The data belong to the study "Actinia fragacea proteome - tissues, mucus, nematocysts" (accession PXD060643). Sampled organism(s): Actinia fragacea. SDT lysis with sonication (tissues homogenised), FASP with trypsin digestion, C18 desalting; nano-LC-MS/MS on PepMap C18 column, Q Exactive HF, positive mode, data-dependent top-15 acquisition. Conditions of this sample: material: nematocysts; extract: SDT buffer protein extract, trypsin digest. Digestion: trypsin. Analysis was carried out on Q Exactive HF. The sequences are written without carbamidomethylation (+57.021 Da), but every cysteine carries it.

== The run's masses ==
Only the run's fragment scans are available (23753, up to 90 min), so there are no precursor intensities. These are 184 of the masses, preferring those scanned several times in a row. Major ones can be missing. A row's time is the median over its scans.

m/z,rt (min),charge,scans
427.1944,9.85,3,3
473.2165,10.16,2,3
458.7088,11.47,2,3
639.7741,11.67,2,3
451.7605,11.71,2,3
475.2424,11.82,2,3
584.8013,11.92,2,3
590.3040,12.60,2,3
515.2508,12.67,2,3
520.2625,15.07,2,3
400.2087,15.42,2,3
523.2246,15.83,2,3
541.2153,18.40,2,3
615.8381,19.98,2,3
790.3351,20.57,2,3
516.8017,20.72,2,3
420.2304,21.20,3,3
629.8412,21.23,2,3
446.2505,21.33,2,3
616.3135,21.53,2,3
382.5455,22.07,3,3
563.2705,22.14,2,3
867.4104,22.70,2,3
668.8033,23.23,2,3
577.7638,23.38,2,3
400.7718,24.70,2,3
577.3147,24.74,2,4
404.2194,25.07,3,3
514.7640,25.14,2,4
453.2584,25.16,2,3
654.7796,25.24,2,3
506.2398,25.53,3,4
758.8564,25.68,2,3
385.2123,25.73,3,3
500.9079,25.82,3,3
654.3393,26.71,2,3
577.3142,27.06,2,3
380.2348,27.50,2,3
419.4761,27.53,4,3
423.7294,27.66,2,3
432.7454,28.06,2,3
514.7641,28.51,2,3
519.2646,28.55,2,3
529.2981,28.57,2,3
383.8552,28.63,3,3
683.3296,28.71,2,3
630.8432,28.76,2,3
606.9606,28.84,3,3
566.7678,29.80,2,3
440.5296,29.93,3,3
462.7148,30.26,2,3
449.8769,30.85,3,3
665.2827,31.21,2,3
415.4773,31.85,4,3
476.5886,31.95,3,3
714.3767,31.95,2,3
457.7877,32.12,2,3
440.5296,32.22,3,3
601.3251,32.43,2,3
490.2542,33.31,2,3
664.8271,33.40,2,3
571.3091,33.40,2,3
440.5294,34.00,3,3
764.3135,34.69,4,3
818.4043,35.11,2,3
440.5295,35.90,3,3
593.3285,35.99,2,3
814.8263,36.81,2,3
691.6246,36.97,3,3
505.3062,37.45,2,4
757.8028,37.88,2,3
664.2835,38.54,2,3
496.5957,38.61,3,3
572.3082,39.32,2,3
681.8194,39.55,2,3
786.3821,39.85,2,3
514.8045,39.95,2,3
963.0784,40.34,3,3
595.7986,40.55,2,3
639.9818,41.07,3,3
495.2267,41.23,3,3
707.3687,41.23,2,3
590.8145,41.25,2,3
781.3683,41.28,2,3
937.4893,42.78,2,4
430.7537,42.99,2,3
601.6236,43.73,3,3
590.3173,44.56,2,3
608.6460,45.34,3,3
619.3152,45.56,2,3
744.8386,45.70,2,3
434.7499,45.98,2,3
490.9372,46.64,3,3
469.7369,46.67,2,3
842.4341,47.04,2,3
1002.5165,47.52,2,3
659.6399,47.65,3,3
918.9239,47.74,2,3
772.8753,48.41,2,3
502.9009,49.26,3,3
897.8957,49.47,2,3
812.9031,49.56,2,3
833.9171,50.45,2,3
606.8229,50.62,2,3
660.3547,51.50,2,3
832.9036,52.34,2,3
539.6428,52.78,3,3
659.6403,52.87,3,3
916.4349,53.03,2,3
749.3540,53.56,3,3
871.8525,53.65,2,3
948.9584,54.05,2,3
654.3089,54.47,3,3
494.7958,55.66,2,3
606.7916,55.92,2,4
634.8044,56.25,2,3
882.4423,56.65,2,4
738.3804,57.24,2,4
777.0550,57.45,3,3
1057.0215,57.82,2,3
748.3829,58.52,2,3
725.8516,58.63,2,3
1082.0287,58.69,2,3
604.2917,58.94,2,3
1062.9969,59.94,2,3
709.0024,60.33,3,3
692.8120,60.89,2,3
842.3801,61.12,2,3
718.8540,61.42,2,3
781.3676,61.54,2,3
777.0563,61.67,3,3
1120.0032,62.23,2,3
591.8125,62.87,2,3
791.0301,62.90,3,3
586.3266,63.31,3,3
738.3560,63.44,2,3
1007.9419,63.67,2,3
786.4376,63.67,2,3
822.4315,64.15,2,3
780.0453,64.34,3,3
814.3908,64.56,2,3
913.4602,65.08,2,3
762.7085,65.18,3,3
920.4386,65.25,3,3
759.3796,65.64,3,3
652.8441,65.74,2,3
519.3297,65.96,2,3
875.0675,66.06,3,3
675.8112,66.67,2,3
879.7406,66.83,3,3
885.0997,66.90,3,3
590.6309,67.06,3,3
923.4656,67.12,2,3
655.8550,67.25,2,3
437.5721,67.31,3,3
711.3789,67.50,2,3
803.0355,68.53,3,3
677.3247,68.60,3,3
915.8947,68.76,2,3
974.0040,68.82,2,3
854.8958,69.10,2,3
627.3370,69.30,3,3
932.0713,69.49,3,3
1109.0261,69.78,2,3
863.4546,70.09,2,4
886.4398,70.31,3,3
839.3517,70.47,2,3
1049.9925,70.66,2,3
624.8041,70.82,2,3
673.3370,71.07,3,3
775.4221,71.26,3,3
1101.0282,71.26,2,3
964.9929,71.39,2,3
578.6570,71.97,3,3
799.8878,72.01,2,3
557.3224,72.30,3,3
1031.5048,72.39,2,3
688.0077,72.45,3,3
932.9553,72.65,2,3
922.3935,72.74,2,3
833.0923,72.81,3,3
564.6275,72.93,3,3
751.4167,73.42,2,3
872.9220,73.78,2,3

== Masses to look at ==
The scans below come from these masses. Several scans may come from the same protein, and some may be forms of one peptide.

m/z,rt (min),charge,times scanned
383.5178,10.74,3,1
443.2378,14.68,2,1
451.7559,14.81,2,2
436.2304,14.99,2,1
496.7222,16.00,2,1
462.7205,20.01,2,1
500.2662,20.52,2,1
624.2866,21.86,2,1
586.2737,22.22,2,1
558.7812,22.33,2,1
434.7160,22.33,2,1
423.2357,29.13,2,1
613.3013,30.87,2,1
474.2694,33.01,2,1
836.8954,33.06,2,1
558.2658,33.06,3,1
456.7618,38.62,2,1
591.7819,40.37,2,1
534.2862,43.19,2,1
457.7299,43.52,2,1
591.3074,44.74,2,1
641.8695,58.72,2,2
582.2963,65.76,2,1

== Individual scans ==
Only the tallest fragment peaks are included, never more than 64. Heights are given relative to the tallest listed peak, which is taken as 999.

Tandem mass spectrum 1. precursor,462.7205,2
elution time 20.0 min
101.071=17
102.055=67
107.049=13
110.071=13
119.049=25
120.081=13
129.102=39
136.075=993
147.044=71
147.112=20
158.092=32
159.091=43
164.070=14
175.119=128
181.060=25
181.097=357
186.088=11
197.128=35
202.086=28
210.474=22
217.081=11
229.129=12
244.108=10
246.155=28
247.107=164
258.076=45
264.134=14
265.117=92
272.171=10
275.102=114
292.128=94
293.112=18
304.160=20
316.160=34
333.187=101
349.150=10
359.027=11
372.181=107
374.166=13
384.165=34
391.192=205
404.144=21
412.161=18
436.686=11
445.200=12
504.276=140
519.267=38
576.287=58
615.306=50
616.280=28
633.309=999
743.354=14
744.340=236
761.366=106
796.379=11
Top candidate: YQGGWSAR, probability 99%
Source protein: Uncharacterized protein LOC116297801 (LOC116297801, A0A6P8I9V9, Actinia tenebrosa)
Labelled peaks: 633.309 [y6] | 136.075 [immonium Y] | 744.340 [y7-NH3] | 175.119 [y1] | 275.102 [b2-NH3] | 372.181 [y7-H2O++] | 761.366 [y7] | 333.187 [y3] | 292.128 [b2] | 576.287 [y5] | 159.091 [immonium W] | 519.267 [y4] | 316.160 [y3-NH3] | 158.092 [y1-NH3] | 616.280 [y6-NH3] | 246.155 [y2] | 101.071 [immonium Q] | 264.134 [a2] | 743.354 [y7-H2O] | 229.129 [y2-NH3] | 186.088 [internal QG] | 244.108 [internal GW] | 349.150 [b3]

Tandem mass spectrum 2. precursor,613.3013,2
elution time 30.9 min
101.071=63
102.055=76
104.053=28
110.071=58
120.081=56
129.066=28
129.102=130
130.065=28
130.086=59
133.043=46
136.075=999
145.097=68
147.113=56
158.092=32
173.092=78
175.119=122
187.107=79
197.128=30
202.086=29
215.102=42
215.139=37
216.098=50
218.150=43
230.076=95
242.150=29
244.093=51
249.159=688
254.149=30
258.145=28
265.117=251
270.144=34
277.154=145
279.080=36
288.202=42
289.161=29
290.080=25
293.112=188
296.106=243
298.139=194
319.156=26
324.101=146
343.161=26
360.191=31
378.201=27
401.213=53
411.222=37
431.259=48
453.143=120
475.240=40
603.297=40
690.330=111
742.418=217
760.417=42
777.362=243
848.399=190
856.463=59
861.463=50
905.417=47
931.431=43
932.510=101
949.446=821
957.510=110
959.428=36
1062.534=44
Top candidate: YITASSQWNR, probability 99%
Source protein: Uncharacterized protein LOC116297801 (LOC116297801, A0A6P8I9V9, Actinia tenebrosa)
Labelled peaks: 136.075 [immonium Y] | 949.446 [y8] | 249.159 [a2] | 777.362 [y6] | 848.399 [y7] | 277.154 [b2] | 175.119 [y1] | 690.330 [y5] | 173.092 [internal TA] | 145.097 [internal TA-CO] | 101.071 [immonium Q] | 216.098 [internal SQ] | 1062.534 [y9] | 931.431 [y8-H2O] | 475.240 [y3] | 603.297 [y4] | 215.139 [internal IT] | 158.092 [y1-NH3] | 360.191 [b3-H2O] | 197.128 [internal IT-H2O] | 289.161 [y2] | 378.201 [b3]

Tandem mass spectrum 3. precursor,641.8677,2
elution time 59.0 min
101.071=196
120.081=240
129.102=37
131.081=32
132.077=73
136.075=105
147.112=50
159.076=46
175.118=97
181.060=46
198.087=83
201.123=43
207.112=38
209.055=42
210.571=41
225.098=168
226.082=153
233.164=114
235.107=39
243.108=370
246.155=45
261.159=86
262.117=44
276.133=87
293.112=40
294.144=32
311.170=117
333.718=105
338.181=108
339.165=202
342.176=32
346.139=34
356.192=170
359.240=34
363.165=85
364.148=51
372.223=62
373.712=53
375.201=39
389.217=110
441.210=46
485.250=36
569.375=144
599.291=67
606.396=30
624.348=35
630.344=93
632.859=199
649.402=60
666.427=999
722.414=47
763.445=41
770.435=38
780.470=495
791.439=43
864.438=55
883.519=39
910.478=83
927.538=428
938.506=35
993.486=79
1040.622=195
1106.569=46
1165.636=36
Top candidate: QNLFNPPIIAR, probability 99%
Source protein: Uncharacterized protein LOC116297801 (LOC116297801, A0A6P8I9V9, Actinia tenebrosa)
Labelled peaks: 666.427 [y6] | 780.470 [y7] | 927.538 [y8] | 243.108 [b2] | 120.081 [immonium F] | 339.165 [b3-NH3] | 632.859 [prec-H2O++] | 101.071 [a1] | 1040.622 [y9] | 356.192 [b3] | 225.098 [b2-H2O] | 226.082 [b2-NH3] | 569.375 [y5] | 233.164 [internal LF-CO] | 338.181 [b3-H2O] | 333.718 [y6++] | 175.118 [y1] | 261.159 [internal LF] | 599.291 [b5-H2O] | 649.402 [y6-NH3] | 246.155 [y2] | 262.117 [internal FN] | 763.445 [y7-NH3] | 375.201 [internal NLF] | 485.250 [b4-H2O] | 359.240 [y3]

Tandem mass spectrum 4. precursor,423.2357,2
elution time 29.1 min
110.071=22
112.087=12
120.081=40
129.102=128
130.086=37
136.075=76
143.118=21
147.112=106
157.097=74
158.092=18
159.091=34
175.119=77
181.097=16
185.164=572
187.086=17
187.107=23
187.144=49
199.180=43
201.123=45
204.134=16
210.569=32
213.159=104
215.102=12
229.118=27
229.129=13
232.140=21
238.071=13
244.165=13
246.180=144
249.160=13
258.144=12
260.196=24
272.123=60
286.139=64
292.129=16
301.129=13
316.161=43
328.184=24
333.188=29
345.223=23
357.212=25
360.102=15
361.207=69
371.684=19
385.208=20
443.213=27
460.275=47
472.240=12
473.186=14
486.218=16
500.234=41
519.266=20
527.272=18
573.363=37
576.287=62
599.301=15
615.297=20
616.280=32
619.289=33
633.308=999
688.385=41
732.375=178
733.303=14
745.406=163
Top candidate: LVGGWSAR, probability 99%
Source protein: Uncharacterized protein LOC116297801 (LOC116297801, A0A6P8I9V9, Actinia tenebrosa)
Labelled peaks: 633.308 [y6] | 185.164 [a2] | 732.375 [y7] | 213.159 [b2] | 175.119 [y1] | 576.287 [y5] | 316.161 [y3-NH3] | 159.091 [immonium W] | 616.280 [y6-NH3] | 333.188 [y3] | 519.266 [y4] | 615.297 [y6-H2O] | 158.092 [y1-NH3] | 229.129 [y2-NH3] | 301.129 [internal GGW] | 112.087 [immonium R-NH3]
Likely also present: VGDIVDVK (2+, m/z 422.74): 147.112 [y1] | 157.097 [b2] | 246.180 [y2] | 272.123 [b3] | 361.207 [y3] | 385.208 [b4] | 460.275 [y4] | 573.363 [y5] | 599.301 [b6] | 688.385 [y6] | 745.406 [y7]

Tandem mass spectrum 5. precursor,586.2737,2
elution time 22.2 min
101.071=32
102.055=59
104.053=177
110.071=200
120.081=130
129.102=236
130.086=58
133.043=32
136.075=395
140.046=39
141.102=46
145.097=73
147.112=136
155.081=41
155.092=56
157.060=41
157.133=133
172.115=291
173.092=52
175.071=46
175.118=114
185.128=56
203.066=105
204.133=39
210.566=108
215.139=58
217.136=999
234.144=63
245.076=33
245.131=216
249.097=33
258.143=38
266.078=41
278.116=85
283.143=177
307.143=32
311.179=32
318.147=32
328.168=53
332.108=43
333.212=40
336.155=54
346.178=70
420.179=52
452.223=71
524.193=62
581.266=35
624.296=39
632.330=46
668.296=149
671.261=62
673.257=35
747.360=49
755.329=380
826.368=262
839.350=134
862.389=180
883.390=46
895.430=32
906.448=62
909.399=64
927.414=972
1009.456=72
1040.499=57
Top candidate: MITASSEYNR, probability 99%
Source protein: a variant or close relative of Uncharacterized protein LOC116297801 (LOC116297801, A0A6P8I9V9, Actinia tenebrosa)
Labelled peaks: 217.136 [a2] | 927.414 [y8] | 136.075 [immonium Y] | 755.329 [y6] | 826.368 [y7] | 245.131 [b2] | 104.053 [immonium M] | 668.296 [y5] | 175.118 [y1] | 145.097 [internal TA-CO] | 452.223 [y3] | 346.178 [b3] | 909.399 [y8-H2O] | 102.055 [immonium E] | 215.139 [internal IT] | 1040.499 [y9] | 328.168 [b3-H2O] | 173.092 [internal TA] | 883.390 [b8] | 175.071 [internal SS] | 157.060 [internal SS-H2O] | 155.081 [internal TA-H2O] | 581.266 [y4]

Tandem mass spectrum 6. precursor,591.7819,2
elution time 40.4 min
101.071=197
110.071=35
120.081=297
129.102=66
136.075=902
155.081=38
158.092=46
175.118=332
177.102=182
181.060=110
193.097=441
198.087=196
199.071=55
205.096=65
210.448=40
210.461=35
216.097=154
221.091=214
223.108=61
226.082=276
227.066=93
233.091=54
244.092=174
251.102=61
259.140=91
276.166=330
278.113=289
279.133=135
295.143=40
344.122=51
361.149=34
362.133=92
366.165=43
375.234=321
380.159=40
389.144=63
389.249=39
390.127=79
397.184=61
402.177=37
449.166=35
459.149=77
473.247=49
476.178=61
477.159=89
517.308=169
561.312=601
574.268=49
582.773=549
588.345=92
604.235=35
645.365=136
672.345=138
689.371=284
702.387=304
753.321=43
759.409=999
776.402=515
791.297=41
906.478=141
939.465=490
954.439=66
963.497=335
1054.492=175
Top candidate: QDYSQWVTR, probability 99%
Source protein: Uncharacterized protein LOC116297801 (LOC116297801, A0A6P8I9V9, Actinia tenebrosa)
Labelled peaks: 136.075 [immonium Y] | 561.312 [y4] | 582.773 [prec-H2O++] | 776.402 [y6] | 939.465 [y7] | 175.118 [y1] | 276.166 [y2] | 375.234 [y3] | 689.371 [y5] | 226.082 [b2-H2O] | 101.071 [a1] | 1054.492 [y8] | 244.092 [b2] | 216.097 [a2] | 672.345 [y5-NH3] | 227.066 [b2-NH3] | 259.140 [y2-NH3] | 477.159 [b4-NH3] | 390.127 [b3-NH3] | 389.144 [b3-H2O] | 251.102 [internal YS] | 223.108 [internal YS-CO] | 476.178 [b4-H2O] | 233.091 [internal YS-H2O] | 158.092 [y1-NH3] | 791.297 [b6-NH3] | 402.177 [internal SQW] | 604.235 [b5-H2O]

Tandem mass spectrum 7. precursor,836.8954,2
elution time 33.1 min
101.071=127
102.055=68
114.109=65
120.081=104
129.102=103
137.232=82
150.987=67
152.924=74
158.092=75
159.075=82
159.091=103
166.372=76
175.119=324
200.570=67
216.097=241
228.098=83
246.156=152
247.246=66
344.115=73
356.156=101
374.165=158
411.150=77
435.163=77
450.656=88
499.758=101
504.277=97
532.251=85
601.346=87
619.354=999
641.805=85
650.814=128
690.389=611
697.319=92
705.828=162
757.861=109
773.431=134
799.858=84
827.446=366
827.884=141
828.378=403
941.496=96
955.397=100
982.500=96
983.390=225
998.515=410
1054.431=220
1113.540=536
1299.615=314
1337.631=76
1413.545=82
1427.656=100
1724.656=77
Top candidate: ASSQWDGNHAPYLAR, probability 99%
Source protein: Uncharacterized protein LOC116297801 (LOC116297801, A0A6P8I9V9, Actinia tenebrosa)
Labelled peaks: 619.354 [y5] | 690.389 [y6] | 1113.540 [y10] | 998.515 [y9] | 828.378 [prec-NH3++] | 827.446 [y7] | 175.119 [y1] | 1299.615 [y11] | 216.097 [internal SQ] | 983.390 [b9] | 1054.431 [b10] | 705.828 [y12-NH3++] | 374.165 [b4] | 246.156 [y2] | 827.884 [prec-H2O++] | 101.071 [immonium Q] | 757.861 [y13++] | 159.091 [immonium W] | 499.758 [y9++] | 356.156 [b4-H2O] | 955.397 [a9] | 1427.656 [b13] | 941.496 [y8] | 641.805 [y11-NH3++] | 228.098 [b3-H2O] | 159.075 [b2] | 158.092 [y1-NH3]

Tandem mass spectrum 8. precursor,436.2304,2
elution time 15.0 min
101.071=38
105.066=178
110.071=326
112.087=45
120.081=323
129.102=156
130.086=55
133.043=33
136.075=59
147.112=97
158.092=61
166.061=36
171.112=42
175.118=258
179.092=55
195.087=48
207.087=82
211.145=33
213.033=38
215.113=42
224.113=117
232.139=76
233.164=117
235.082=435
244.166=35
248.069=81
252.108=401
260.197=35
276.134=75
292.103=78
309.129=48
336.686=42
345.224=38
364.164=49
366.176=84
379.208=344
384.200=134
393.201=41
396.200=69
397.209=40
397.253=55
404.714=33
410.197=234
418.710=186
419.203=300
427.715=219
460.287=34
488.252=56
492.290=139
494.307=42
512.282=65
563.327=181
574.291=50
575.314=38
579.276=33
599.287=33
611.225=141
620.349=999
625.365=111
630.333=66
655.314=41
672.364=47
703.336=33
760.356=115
Top candidate: NHGAFLGR, probability 99%
Source protein: a variant or close relative of Uncharacterized protein LOC116297801 (LOC116297801, A0A6P8I9V9, Actinia tenebrosa)
Labelled peaks: 620.349 [y6] | 235.082 [b2-NH3] | 252.108 [b2] | 379.208 [y7++] | 110.071 [immonium H] | 120.081 [immonium F] | 175.118 [y1] | 427.715 [prec-NH3++] | 563.327 [y5] | 492.290 [y4] | 224.113 [a2] | 292.103 [b3-NH3] | 232.139 [y2] | 276.134 [internal GAF] | 158.092 [y1-NH3] | 195.087 [internal HG] | 309.129 [b3] | 112.087 [immonium R-NH3] | 171.112 [internal LG] | 215.113 [y2-NH3] | 345.224 [y3]

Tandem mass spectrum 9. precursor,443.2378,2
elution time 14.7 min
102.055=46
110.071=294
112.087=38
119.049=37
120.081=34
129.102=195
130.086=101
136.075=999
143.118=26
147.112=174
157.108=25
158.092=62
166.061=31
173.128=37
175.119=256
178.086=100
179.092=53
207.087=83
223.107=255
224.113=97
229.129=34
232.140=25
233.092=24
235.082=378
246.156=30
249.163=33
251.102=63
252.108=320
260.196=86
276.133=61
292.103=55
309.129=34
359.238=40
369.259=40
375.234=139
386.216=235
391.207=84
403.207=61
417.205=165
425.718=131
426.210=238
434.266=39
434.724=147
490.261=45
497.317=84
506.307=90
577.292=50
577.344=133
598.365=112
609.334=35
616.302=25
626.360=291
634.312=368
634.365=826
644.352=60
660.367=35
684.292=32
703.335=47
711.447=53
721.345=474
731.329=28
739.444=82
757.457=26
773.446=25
Top candidate: NHGAFLAR, probability 99%
Source protein: Uncharacterized protein LOC116297801 (LOC116297801, A0A6P8I9V9, Actinia tenebrosa)
Labelled peaks: 634.365 [y6] | 235.082 [b2-NH3] | 252.108 [b2] | 110.071 [immonium H] | 175.119 [y1] | 386.216 [y7++] | 434.724 [prec-NH3++] | 577.344 [y5] | 224.113 [a2] | 506.307 [y4] | 158.092 [y1-NH3] | 276.133 [internal GAF] | 292.103 [b3-NH3] | 359.238 [y3] | 112.087 [immonium R-NH3] | 229.129 [y2-NH3] | 309.129 [b3] | 120.081 [immonium F] | 246.156 [y2] | 157.108 [y1-H2O]

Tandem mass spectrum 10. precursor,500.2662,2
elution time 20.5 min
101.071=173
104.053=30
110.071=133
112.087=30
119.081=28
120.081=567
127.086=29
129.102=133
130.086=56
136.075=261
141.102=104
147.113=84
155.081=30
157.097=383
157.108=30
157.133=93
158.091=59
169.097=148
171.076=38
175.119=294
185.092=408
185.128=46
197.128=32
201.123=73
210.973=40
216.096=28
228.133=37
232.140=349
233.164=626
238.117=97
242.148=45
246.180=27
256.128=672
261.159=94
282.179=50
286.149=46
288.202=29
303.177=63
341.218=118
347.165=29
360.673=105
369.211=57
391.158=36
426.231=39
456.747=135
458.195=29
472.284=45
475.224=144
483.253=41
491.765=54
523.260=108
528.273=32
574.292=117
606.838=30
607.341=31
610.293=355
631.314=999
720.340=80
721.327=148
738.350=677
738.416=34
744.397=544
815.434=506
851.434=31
Top candidate: SPALGVQDGR, probability 99%
Source protein: Uncharacterized protein LOC116297801 (LOC116297801, A0A6P8I9V9, Actinia tenebrosa)
Labelled peaks: 631.314 [y6] | 256.128 [b3] | 744.397 [y7] | 815.434 [y8] | 185.092 [b2] | 157.097 [a2] | 232.140 [y2] | 175.119 [y1] | 101.071 [immonium Q] | 169.097 [internal PA] | 475.224 [y4] | 456.747 [y9++] | 341.218 [a4] | 574.292 [y5] | 141.102 [internal PA-CO] | 238.117 [b3-H2O] | 157.133 [internal AL-CO] | 158.091 [y1-NH3] | 369.211 [b4] | 282.179 [internal PAL] | 185.128 [internal AL] | 242.148 [internal ALG] | 426.231 [b5] | 228.133 [a3] | 112.087 [immonium R-NH3] | 157.108 [y1-H2O] | 347.165 [y3] | 458.195 [y4-NH3]

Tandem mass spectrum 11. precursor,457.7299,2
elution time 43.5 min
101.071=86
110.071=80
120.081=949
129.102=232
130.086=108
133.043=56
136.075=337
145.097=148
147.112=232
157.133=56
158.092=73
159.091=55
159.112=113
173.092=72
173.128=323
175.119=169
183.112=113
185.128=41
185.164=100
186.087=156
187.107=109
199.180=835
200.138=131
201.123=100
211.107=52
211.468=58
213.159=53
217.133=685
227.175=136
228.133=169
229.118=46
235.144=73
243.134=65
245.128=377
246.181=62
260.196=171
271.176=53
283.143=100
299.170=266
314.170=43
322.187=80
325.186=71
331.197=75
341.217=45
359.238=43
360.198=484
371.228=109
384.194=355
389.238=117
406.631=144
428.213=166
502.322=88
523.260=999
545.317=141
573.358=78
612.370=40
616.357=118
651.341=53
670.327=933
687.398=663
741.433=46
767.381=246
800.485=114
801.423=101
Top candidate: FPFYGAGR, probability 99%
Source protein: Uncharacterized protein LOC116297801 (LOC116297801, A0A6P8I9V9, Actinia tenebrosa)
Labelled peaks: 523.260 [y5] | 120.081 [immonium F] | 670.327 [y6] | 217.133 [a2] | 360.198 [y4] | 245.128 [b2] | 384.194 [y7++] | 136.075 [immonium Y] | 767.381 [y7] | 175.119 [y1] | 186.087 [internal GAG] | 158.092 [y1-NH3]
Likely also present: LINAIELK (2+, m/z 457.29): 147.112 [y1] | 227.175 [b2] | 260.196 [y2] | 341.217 [b3] | 389.238 [y3] | 502.322 [y4] | 573.358 [y5] | 687.398 [y6] | 800.485 [y7]

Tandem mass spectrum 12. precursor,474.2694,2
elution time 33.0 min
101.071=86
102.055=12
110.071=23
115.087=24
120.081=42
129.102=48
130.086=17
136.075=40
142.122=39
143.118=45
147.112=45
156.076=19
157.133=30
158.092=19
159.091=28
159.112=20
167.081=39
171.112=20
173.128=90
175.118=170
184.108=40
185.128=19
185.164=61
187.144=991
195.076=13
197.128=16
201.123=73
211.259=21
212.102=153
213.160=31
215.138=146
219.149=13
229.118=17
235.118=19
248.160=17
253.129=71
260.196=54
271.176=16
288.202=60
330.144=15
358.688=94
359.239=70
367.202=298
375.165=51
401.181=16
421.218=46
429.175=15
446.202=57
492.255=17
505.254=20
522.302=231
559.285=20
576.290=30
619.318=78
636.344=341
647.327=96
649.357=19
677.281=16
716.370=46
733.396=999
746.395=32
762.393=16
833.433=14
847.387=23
Top candidate: TIPNYAIR, probability 99%
Source protein: Uncharacterized protein LOC116297801 (LOC116297801, A0A6P8I9V9, Actinia tenebrosa)
Labelled peaks: 733.396 [y6] | 187.144 [a2] | 636.344 [y5] | 367.202 [y6++] | 522.302 [y4] | 175.118 [y1] | 212.102 [internal PN] | 215.138 [b2] | 358.688 [y6-NH3++] | 619.318 [y5-NH3] | 359.239 [y3] | 288.202 [y2] | 446.202 [internal PNYA] | 375.165 [internal PNY] | 716.370 [y6-NH3] | 184.108 [internal PN-CO] | 136.075 [immonium Y] | 157.133 [internal AI-CO] | 559.285 [internal PNYAI] | 158.092 [y1-NH3] | 185.128 [internal AI] | 271.176 [y2-NH3] | 197.128 [b2-H2O]

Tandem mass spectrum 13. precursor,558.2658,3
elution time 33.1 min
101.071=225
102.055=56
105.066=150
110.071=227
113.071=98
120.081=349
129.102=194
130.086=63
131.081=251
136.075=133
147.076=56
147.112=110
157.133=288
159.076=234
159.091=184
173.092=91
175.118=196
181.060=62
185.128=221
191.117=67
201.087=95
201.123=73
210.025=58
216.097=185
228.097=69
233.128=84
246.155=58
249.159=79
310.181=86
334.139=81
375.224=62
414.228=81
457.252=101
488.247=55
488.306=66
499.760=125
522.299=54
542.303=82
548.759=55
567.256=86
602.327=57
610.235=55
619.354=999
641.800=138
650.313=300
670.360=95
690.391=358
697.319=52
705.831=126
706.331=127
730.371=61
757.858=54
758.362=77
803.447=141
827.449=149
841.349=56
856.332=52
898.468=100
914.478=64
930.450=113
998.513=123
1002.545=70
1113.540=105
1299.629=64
Same neutral mass as scan 7, in a different charge state and at about the same time. The peaks in common include that scan's y5, y6, y7, y9, y9++, y10, y11 and y13++.
Top candidate: ASSQWDGNHAPYLAR, probability 99%
Source protein: Uncharacterized protein LOC116297801 (LOC116297801, A0A6P8I9V9, Actinia tenebrosa)
Labelled peaks: 619.354 [y5] | 690.391 [y6] | 650.313 [y11++] | 157.133 [internal LA-CO] | 131.081 [a2] | 159.076 [b2] | 110.071 [immonium H] | 101.071 [immonium Q] | 185.128 [internal LA] | 175.118 [y1] | 216.097 [internal SQ] | 159.091 [immonium W] | 827.449 [y7] | 641.800 [y11-NH3++] | 136.075 [immonium Y] | 706.331 [y12-NH3++ isotope] | 705.831 [y12-NH3++] | 499.760 [y9++] | 998.513 [y9] | 1113.540 [y10] | 310.181 [y5++] | 414.228 [y7++] | 758.362 [y13++ isotope] | 228.097 [b3-H2O] | 1299.629 [y11] | 246.155 [y2] | 602.327 [y5-NH3] | 548.759 [y10-NH3++] | 522.299 [y4] | 757.858 [y13++]

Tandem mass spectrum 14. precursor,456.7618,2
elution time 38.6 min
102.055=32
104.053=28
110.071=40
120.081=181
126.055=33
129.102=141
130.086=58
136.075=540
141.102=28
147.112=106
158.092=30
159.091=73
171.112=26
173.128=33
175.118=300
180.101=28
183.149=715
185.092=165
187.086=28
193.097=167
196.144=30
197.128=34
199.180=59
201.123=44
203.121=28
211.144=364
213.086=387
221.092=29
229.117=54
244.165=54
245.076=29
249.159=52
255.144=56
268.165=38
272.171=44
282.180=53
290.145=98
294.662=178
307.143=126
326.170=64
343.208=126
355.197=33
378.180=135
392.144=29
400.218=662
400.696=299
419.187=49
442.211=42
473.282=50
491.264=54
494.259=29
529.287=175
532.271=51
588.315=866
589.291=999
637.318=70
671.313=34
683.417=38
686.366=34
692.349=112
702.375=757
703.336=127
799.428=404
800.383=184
Top candidate: IPLGLEDR, probability 99%
Source protein: Uncharacterized protein LOC116297801 (LOC116297801, A0A6P8I9V9, Actinia tenebrosa)
Labelled peaks: 589.291 [y5] | 702.375 [y6] | 183.149 [a2] | 400.218 [y7++] | 799.428 [y7] | 211.144 [b2] | 175.118 [y1] | 290.145 [y2] | 532.271 [y4] | 419.187 [y3] | 268.165 [internal PLG] | 102.055 [immonium E] | 158.092 [y1-NH3] | 245.076 [internal ED] | 171.112 [internal LG]
Likely also present: LPDPLACK (2+, m/z 457.25): 147.112 [y1] | 307.143 [y2] | 326.170 [b3] | 378.180 [y3] | 491.264 [y4] | 588.315 [y5]

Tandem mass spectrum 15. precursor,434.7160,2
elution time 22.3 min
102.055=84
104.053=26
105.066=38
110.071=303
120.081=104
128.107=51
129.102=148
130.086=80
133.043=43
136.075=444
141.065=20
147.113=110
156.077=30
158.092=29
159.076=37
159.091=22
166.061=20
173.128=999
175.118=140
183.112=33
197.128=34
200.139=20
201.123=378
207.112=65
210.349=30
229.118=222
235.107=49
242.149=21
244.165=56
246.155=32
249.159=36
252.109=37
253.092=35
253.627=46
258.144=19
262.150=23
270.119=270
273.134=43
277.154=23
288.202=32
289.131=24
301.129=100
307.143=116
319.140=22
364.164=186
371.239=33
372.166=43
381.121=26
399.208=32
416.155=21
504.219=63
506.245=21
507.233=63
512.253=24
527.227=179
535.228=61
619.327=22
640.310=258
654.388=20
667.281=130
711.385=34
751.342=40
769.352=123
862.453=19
Top candidate: VELYGCK, probability 90%; else VEIYGCK, probability 10%
These differ only by I and L, which have the same mass.
Source protein: a variant or close relative of Uncharacterized protein LOC116297801 (LOC116297801, A0A6P8I9V9, Actinia tenebrosa)
Labelled peaks (best match): 136.075 [immonium Y] | 201.123 [a2] | 640.310 [y5] | 229.118 [b2] | 364.164 [y3] | 527.227 [y4] | 129.102 [y1-H2O] | 769.352 [y6] | 307.143 [y2] | 147.113 [y1] | 102.055 [immonium E] | 130.086 [y1-NH3] | 133.043 [immonium C(cam)] | 751.342 [y6-H2O] | 381.121 [internal YGC] | 289.131 [y2-H2O]

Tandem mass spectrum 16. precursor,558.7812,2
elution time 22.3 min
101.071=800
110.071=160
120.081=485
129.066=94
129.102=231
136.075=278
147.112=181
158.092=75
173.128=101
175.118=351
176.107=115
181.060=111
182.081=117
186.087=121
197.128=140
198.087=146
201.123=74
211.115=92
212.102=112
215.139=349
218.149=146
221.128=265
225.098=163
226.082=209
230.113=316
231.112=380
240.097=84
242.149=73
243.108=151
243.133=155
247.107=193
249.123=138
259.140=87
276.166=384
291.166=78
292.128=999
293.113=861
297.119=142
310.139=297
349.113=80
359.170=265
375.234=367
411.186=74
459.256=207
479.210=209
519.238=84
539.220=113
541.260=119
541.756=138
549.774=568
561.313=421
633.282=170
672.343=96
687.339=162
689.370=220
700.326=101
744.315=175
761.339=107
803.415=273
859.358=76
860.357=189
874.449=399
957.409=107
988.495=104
Top candidate: QNANQWVTR, probability 99%
Source protein: Uncharacterized protein LOC116297801 (LOC116297801, A0A6P8I9V9, Actinia tenebrosa)
Labelled peaks: 101.071 [a1] | 549.774 [prec-H2O++] | 561.313 [y4] | 874.449 [y7] | 276.166 [y2] | 375.234 [y3] | 175.118 [y1] | 803.415 [y6] | 689.370 [y5] | 226.082 [b2-NH3] | 225.098 [b2-H2O] | 243.108 [b2] | 297.119 [b3-NH3] | 539.220 [b5-NH3] | 988.495 [y8] | 672.343 [y5-NH3] | 259.140 [y2-NH3] | 158.092 [y1-NH3]

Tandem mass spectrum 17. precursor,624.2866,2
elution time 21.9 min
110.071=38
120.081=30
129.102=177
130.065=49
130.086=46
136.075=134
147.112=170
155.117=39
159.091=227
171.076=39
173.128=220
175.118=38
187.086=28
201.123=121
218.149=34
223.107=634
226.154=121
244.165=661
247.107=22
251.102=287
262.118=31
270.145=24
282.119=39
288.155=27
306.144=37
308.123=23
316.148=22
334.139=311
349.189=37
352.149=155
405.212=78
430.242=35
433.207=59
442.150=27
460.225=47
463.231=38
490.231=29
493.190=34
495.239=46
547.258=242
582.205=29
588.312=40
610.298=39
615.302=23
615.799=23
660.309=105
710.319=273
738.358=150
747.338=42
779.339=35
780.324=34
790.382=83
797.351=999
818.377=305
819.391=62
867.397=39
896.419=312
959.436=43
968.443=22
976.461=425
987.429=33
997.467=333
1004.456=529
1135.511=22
Top candidate: SYTVSYSNNGR, probability 99%
Source protein: Uncharacterized protein LOC116297801 (LOC116297801, A0A6P8I9V9, Actinia tenebrosa)
Labelled peaks: 797.351 [y7] | 223.107 [a2] | 997.467 [y9] | 896.419 [y8] | 334.139 [b3-H2O] | 251.102 [b2] | 710.319 [y6] | 547.258 [y5] | 173.128 [internal TV-CO] | 352.149 [b3] | 136.075 [immonium Y] | 201.123 [internal TV] | 433.207 [b4-H2O] | 460.225 [y4] | 175.118 [y1] | 779.339 [y7-H2O] | 780.324 [y7-NH3] | 490.231 [y9-H2O++] | 288.155 [internal TVS] | 270.145 [internal TVS-H2O]
Likely also present: GSHCGTTSNTEGAFNMAK (3+, m/z 623.93): 147.112 [y1] | 218.149 [y2] | 282.119 [b3] | 349.189 [y3] | 442.150 [b4] | 463.231 [y4] | 610.298 [y5] | 738.358 [y7] | 867.397 [y8] | 968.443 [y9]

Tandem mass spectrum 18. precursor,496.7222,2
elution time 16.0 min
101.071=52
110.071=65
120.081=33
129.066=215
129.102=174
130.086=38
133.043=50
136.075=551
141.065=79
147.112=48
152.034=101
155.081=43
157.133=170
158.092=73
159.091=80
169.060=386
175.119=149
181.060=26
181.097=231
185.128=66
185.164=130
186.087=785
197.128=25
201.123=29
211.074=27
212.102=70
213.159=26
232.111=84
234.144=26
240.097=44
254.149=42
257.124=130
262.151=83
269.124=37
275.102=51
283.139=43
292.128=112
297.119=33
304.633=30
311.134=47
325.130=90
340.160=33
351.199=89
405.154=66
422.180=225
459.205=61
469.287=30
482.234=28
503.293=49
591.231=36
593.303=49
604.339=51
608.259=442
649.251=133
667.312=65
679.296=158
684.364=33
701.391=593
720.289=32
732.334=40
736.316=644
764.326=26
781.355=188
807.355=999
Top candidate: GQAGAWCSR, probability 99%
Source protein: Uncharacterized protein LOC116297801 (LOC116297801, A0A6P8I9V9, Actinia tenebrosa)
Labelled peaks: 807.355 [y7] | 186.087 [b2] | 736.316 [y6] | 608.259 [y4] | 169.060 [b2-NH3] | 422.180 [y3] | 129.066 [internal AG] | 679.296 [y5] | 175.119 [y1] | 257.124 [b3] | 262.151 [y2] | 159.091 [immonium W] | 158.092 [a2] | 405.154 [y3-NH3] | 459.205 [y8-H2O++] | 101.071 [immonium Q] | 133.043 [immonium C(cam)] | 240.097 [b3-NH3] | 591.231 [y4-NH3] | 297.119 [b4-NH3] | 304.633 [y4++]

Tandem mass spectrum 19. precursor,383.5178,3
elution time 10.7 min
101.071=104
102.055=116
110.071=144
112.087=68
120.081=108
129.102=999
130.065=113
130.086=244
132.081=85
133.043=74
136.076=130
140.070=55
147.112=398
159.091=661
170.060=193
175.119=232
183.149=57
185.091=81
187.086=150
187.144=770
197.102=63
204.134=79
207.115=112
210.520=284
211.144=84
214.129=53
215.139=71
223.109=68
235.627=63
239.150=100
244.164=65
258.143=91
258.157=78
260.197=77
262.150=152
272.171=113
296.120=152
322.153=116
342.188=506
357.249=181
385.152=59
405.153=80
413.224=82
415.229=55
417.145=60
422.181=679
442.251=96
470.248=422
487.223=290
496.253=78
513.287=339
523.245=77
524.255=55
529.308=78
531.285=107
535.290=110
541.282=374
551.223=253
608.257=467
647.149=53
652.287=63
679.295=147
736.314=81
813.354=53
Compared with scan 18, this peptide measures about 156.10 Da heavier. Shared peaks include that scan's y1, y2, y3, y4, y5 and y6. Shifted by that mass: that scan's b2 to 342.188 (b3 here), b3 to 413.224 (b4 here).
Top candidate: RGQAGAWCSR, probability 99%
Source protein: Uncharacterized protein LOC116297801 (LOC116297801, A0A6P8I9V9, Actinia tenebrosa)
Labelled peaks: 422.181 [y3] | 159.091 [immonium W] | 342.188 [b3] | 608.257 [y4] | 470.248 [b5] | 541.282 [b6] | 513.287 [a6] | 175.119 [y1] | 262.150 [y2] | 296.120 [y4-NH3++] | 679.295 [y5] | 207.115 [b4++] | 101.071 [immonium Q] | 442.251 [a5] | 413.224 [b4] | 736.314 [y6] | 405.153 [y3-NH3] | 133.043 [immonium C(cam)] | 112.087 [immonium R-NH3] | 197.102 [b2-NH3] | 235.627 [b5++] | 524.255 [b6-NH3] | 214.129 [b2]

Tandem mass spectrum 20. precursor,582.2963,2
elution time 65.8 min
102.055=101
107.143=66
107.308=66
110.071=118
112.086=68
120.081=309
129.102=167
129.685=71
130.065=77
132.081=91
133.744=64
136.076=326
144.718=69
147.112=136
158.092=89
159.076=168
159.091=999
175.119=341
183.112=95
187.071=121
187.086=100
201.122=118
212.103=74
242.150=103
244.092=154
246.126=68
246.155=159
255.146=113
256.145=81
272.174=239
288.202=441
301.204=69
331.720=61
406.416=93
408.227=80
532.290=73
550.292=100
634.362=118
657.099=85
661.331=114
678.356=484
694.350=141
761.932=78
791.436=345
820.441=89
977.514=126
Top candidate: GEWIQFDLR, probability 99%
Source protein: Uncharacterized protein LOC116297801 (LOC116297801, A0A6P8I9V9, Actinia tenebrosa)
Labelled peaks: 159.091 [immonium W] | 678.356 [y5] | 288.202 [y2] | 791.436 [y6] | 175.119 [y1] | 120.081 [immonium F] | 159.076 [a2] | 977.514 [y7] | 187.071 [b2] | 661.331 [y5-NH3] | 242.150 [internal IQ] | 102.055 [immonium E] | 550.292 [y4] | 158.092 [y1-NH3] | 532.290 [y4-H2O] | 112.086 [immonium R-NH3]

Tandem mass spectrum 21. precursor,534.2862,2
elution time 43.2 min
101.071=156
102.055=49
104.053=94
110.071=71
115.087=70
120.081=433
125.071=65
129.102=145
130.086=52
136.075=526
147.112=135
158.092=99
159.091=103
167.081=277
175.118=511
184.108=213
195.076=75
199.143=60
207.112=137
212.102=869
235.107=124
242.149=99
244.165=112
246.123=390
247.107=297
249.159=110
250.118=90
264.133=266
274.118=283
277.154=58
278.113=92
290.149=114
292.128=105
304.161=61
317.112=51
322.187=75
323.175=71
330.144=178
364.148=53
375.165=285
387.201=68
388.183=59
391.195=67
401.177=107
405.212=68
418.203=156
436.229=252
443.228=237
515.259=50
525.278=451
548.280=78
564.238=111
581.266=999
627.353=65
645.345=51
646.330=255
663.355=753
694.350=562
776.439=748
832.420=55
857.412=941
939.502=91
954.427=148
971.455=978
Top candidate: QYIQVNFR, probability 99%
Source protein: Uncharacterized protein LOC116297801 (LOC116297801, A0A6P8I9V9, Actinia tenebrosa)
Labelled peaks: 663.355 [y5] | 776.439 [y6] | 136.075 [immonium Y] | 175.118 [y1] | 525.278 [prec-H2O++] | 120.081 [immonium F] | 274.118 [b2-H2O] | 264.133 [a2] | 646.330 [y5-NH3] | 436.229 [y3] | 101.071 [a1] | 292.128 [b2] | 158.092 [y1-NH3] | 939.502 [y7] | 322.187 [y2] | 387.201 [b3-H2O] | 405.212 [b3] | 388.183 [b3-NH3] | 515.259 [b4-H2O]

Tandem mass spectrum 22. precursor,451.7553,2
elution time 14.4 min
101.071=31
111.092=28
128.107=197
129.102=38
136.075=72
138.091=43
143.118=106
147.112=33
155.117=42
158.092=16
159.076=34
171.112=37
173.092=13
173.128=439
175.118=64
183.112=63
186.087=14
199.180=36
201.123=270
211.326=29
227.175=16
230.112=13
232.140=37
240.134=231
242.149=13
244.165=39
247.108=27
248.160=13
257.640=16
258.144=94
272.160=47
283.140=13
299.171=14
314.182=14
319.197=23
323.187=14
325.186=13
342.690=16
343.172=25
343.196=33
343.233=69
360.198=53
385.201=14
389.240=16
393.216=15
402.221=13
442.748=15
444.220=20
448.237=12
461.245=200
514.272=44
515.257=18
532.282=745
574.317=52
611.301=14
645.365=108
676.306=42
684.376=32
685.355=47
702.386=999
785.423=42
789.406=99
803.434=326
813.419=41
Top candidate: VTGIATQGR, probability 99%
Source protein: Uncharacterized protein LOC116297801 (LOC116297801, A0A6P8I9V9, Actinia tenebrosa)
Labelled peaks: 702.386 [y7] | 532.282 [y5] | 173.128 [a2] | 803.434 [y8] | 201.123 [b2] | 240.134 [b3-H2O] | 461.245 [y4] | 645.365 [y6] | 143.118 [internal GI-CO] | 258.144 [b3] | 175.118 [y1] | 183.112 [b2-H2O] | 360.198 [y3] | 272.160 [internal TGI] | 685.355 [y7-NH3] | 514.272 [y5-H2O] | 785.423 [y8-H2O] | 232.140 [y2] | 171.112 [internal GI] | 159.076 [internal TG] | 343.196 [internal TGIA] | 684.376 [y7-H2O] | 101.071 [immonium Q] | 343.172 [y3-NH3] | 444.220 [y4-NH3] | 515.257 [y5-NH3] | 257.640 [y5-H2O++] | 342.690 [y7-H2O++] | 158.092 [y1-NH3] | 393.216 [y8-H2O++] | 442.748 [prec-H2O++] | 314.182 [y6-H2O++] | 186.087 [internal QG] | 323.187 [y6++] | 173.092 [internal AT] | 242.149 [internal GIA] | 402.221 [y8++] | 230.112 [internal TQ]

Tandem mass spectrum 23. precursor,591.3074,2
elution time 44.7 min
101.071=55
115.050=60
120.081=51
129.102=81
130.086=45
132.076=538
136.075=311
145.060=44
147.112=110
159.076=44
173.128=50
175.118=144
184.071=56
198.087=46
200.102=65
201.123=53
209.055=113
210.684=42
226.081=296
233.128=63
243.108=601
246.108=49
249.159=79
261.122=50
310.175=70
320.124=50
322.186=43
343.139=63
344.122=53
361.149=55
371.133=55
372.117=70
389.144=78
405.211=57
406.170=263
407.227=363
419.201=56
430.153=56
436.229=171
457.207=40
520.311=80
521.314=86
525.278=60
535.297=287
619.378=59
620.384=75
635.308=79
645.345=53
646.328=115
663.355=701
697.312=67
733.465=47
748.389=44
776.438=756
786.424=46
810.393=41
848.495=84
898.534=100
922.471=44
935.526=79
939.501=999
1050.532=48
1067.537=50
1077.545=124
Compared with scan 21, this peptide measures about 114.04 Da heavier. The peaks in common include that scan's y1, y2, y3, y5, y6 and y7. Moved by the same mass: scan 21's b2 to 406.170 (b3 here).
Top candidate: NQYIQVNFR, probability 99%
Source protein: Uncharacterized protein LOC116297801 (LOC116297801, A0A6P8I9V9, Actinia tenebrosa)
Labelled peaks: 939.501 [y7] | 776.438 [y6] | 663.355 [y5] | 243.108 [b2] | 136.075 [immonium Y] | 226.081 [b2-NH3] | 535.297 [y4] | 406.170 [b3] | 436.229 [y3] | 175.118 [y1] | 646.328 [y5-NH3] | 389.144 [b3-NH3] | 405.211 [internal QYI] | 419.201 [y3-NH3] | 101.071 [immonium Q] | 120.081 [immonium F] | 1050.532 [y8-NH3] | 922.471 [y7-NH3] | 322.186 [y2]
Likely also present: SGTSDIVLPYK (2+, m/z 590.32): 145.060 [b2] | 147.112 [y1] | 246.108 [b3] | 310.175 [y2] | 407.227 [y3] | 520.311 [y4] | 619.378 [y5]

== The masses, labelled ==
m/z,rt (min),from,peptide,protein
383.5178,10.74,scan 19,RGQAGAWCSR,Uncharacterized protein LOC116297801 (A0A6P8I9V9)
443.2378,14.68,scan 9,NHGAFLAR,Uncharacterized protein LOC116297801 (A0A6P8I9V9)
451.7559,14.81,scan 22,VTGIATQGR,Uncharacterized protein LOC116297801 (A0A6P8I9V9)
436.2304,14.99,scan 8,NHGAFLGR,a variant or close relative of Uncharacterized protein LOC116297801 (A0A6P8I9V9)
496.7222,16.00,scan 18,GQAGAWCSR,Uncharacterized protein LOC116297801 (A0A6P8I9V9)
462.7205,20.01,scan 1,YQGGWSAR,Uncharacterized protein LOC116297801 (A0A6P8I9V9)
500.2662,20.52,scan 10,SPALGVQDGR,Uncharacterized protein LOC116297801 (A0A6P8I9V9)
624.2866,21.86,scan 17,SYTVSYSNNGR,Uncharacterized protein LOC116297801 (A0A6P8I9V9)
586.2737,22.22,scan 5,MITASSEYNR,a variant or close relative of Uncharacterized protein LOC116297801 (A0A6P8I9V9)
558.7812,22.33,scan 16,QNANQWVTR,Uncharacterized protein LOC116297801 (A0A6P8I9V9)
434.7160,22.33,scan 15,VELYGCK,a variant or close relative of Uncharacterized protein LOC116297801 (A0A6P8I9V9)
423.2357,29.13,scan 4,LVGGWSAR,Uncharacterized protein LOC116297801 (A0A6P8I9V9)
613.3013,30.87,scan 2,YITASSQWNR,Uncharacterized protein LOC116297801 (A0A6P8I9V9)
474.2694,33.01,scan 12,TIPNYAIR,Uncharacterized protein LOC116297801 (A0A6P8I9V9)
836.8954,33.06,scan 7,ASSQWDGNHAPYLAR,Uncharacterized protein LOC116297801 (A0A6P8I9V9)
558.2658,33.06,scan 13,ASSQWDGNHAPYLAR,Uncharacterized protein LOC116297801 (A0A6P8I9V9)
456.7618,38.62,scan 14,IPLGLEDR,Uncharacterized protein LOC116297801 (A0A6P8I9V9)
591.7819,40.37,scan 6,QDYSQWVTR,Uncharacterized protein LOC116297801 (A0A6P8I9V9)
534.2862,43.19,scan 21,QYIQVNFR,Uncharacterized protein LOC116297801 (A0A6P8I9V9)
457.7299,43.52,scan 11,FPFYGAGR,Uncharacterized protein LOC116297801 (A0A6P8I9V9)
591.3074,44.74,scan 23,NQYIQVNFR,Uncharacterized protein LOC116297801 (A0A6P8I9V9)
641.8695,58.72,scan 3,QNLFNPPIIAR,Uncharacterized protein LOC116297801 (A0A6P8I9V9)
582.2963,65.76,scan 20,GEWIQFDLR,Uncharacterized protein LOC116297801 (A0A6P8I9V9)

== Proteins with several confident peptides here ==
- Scans 1, 2, 3, 4, 5, 6, 7, 8, 9, 10, 11, 12, 13, 14, 15, 16, 17, 18, 19, 20, 21, 22 and 23: 22 peptides of Uncharacterized protein LOC116297801 (LOC116297801, A0A6P8I9V9, Actinia tenebrosa) or of its close relatives.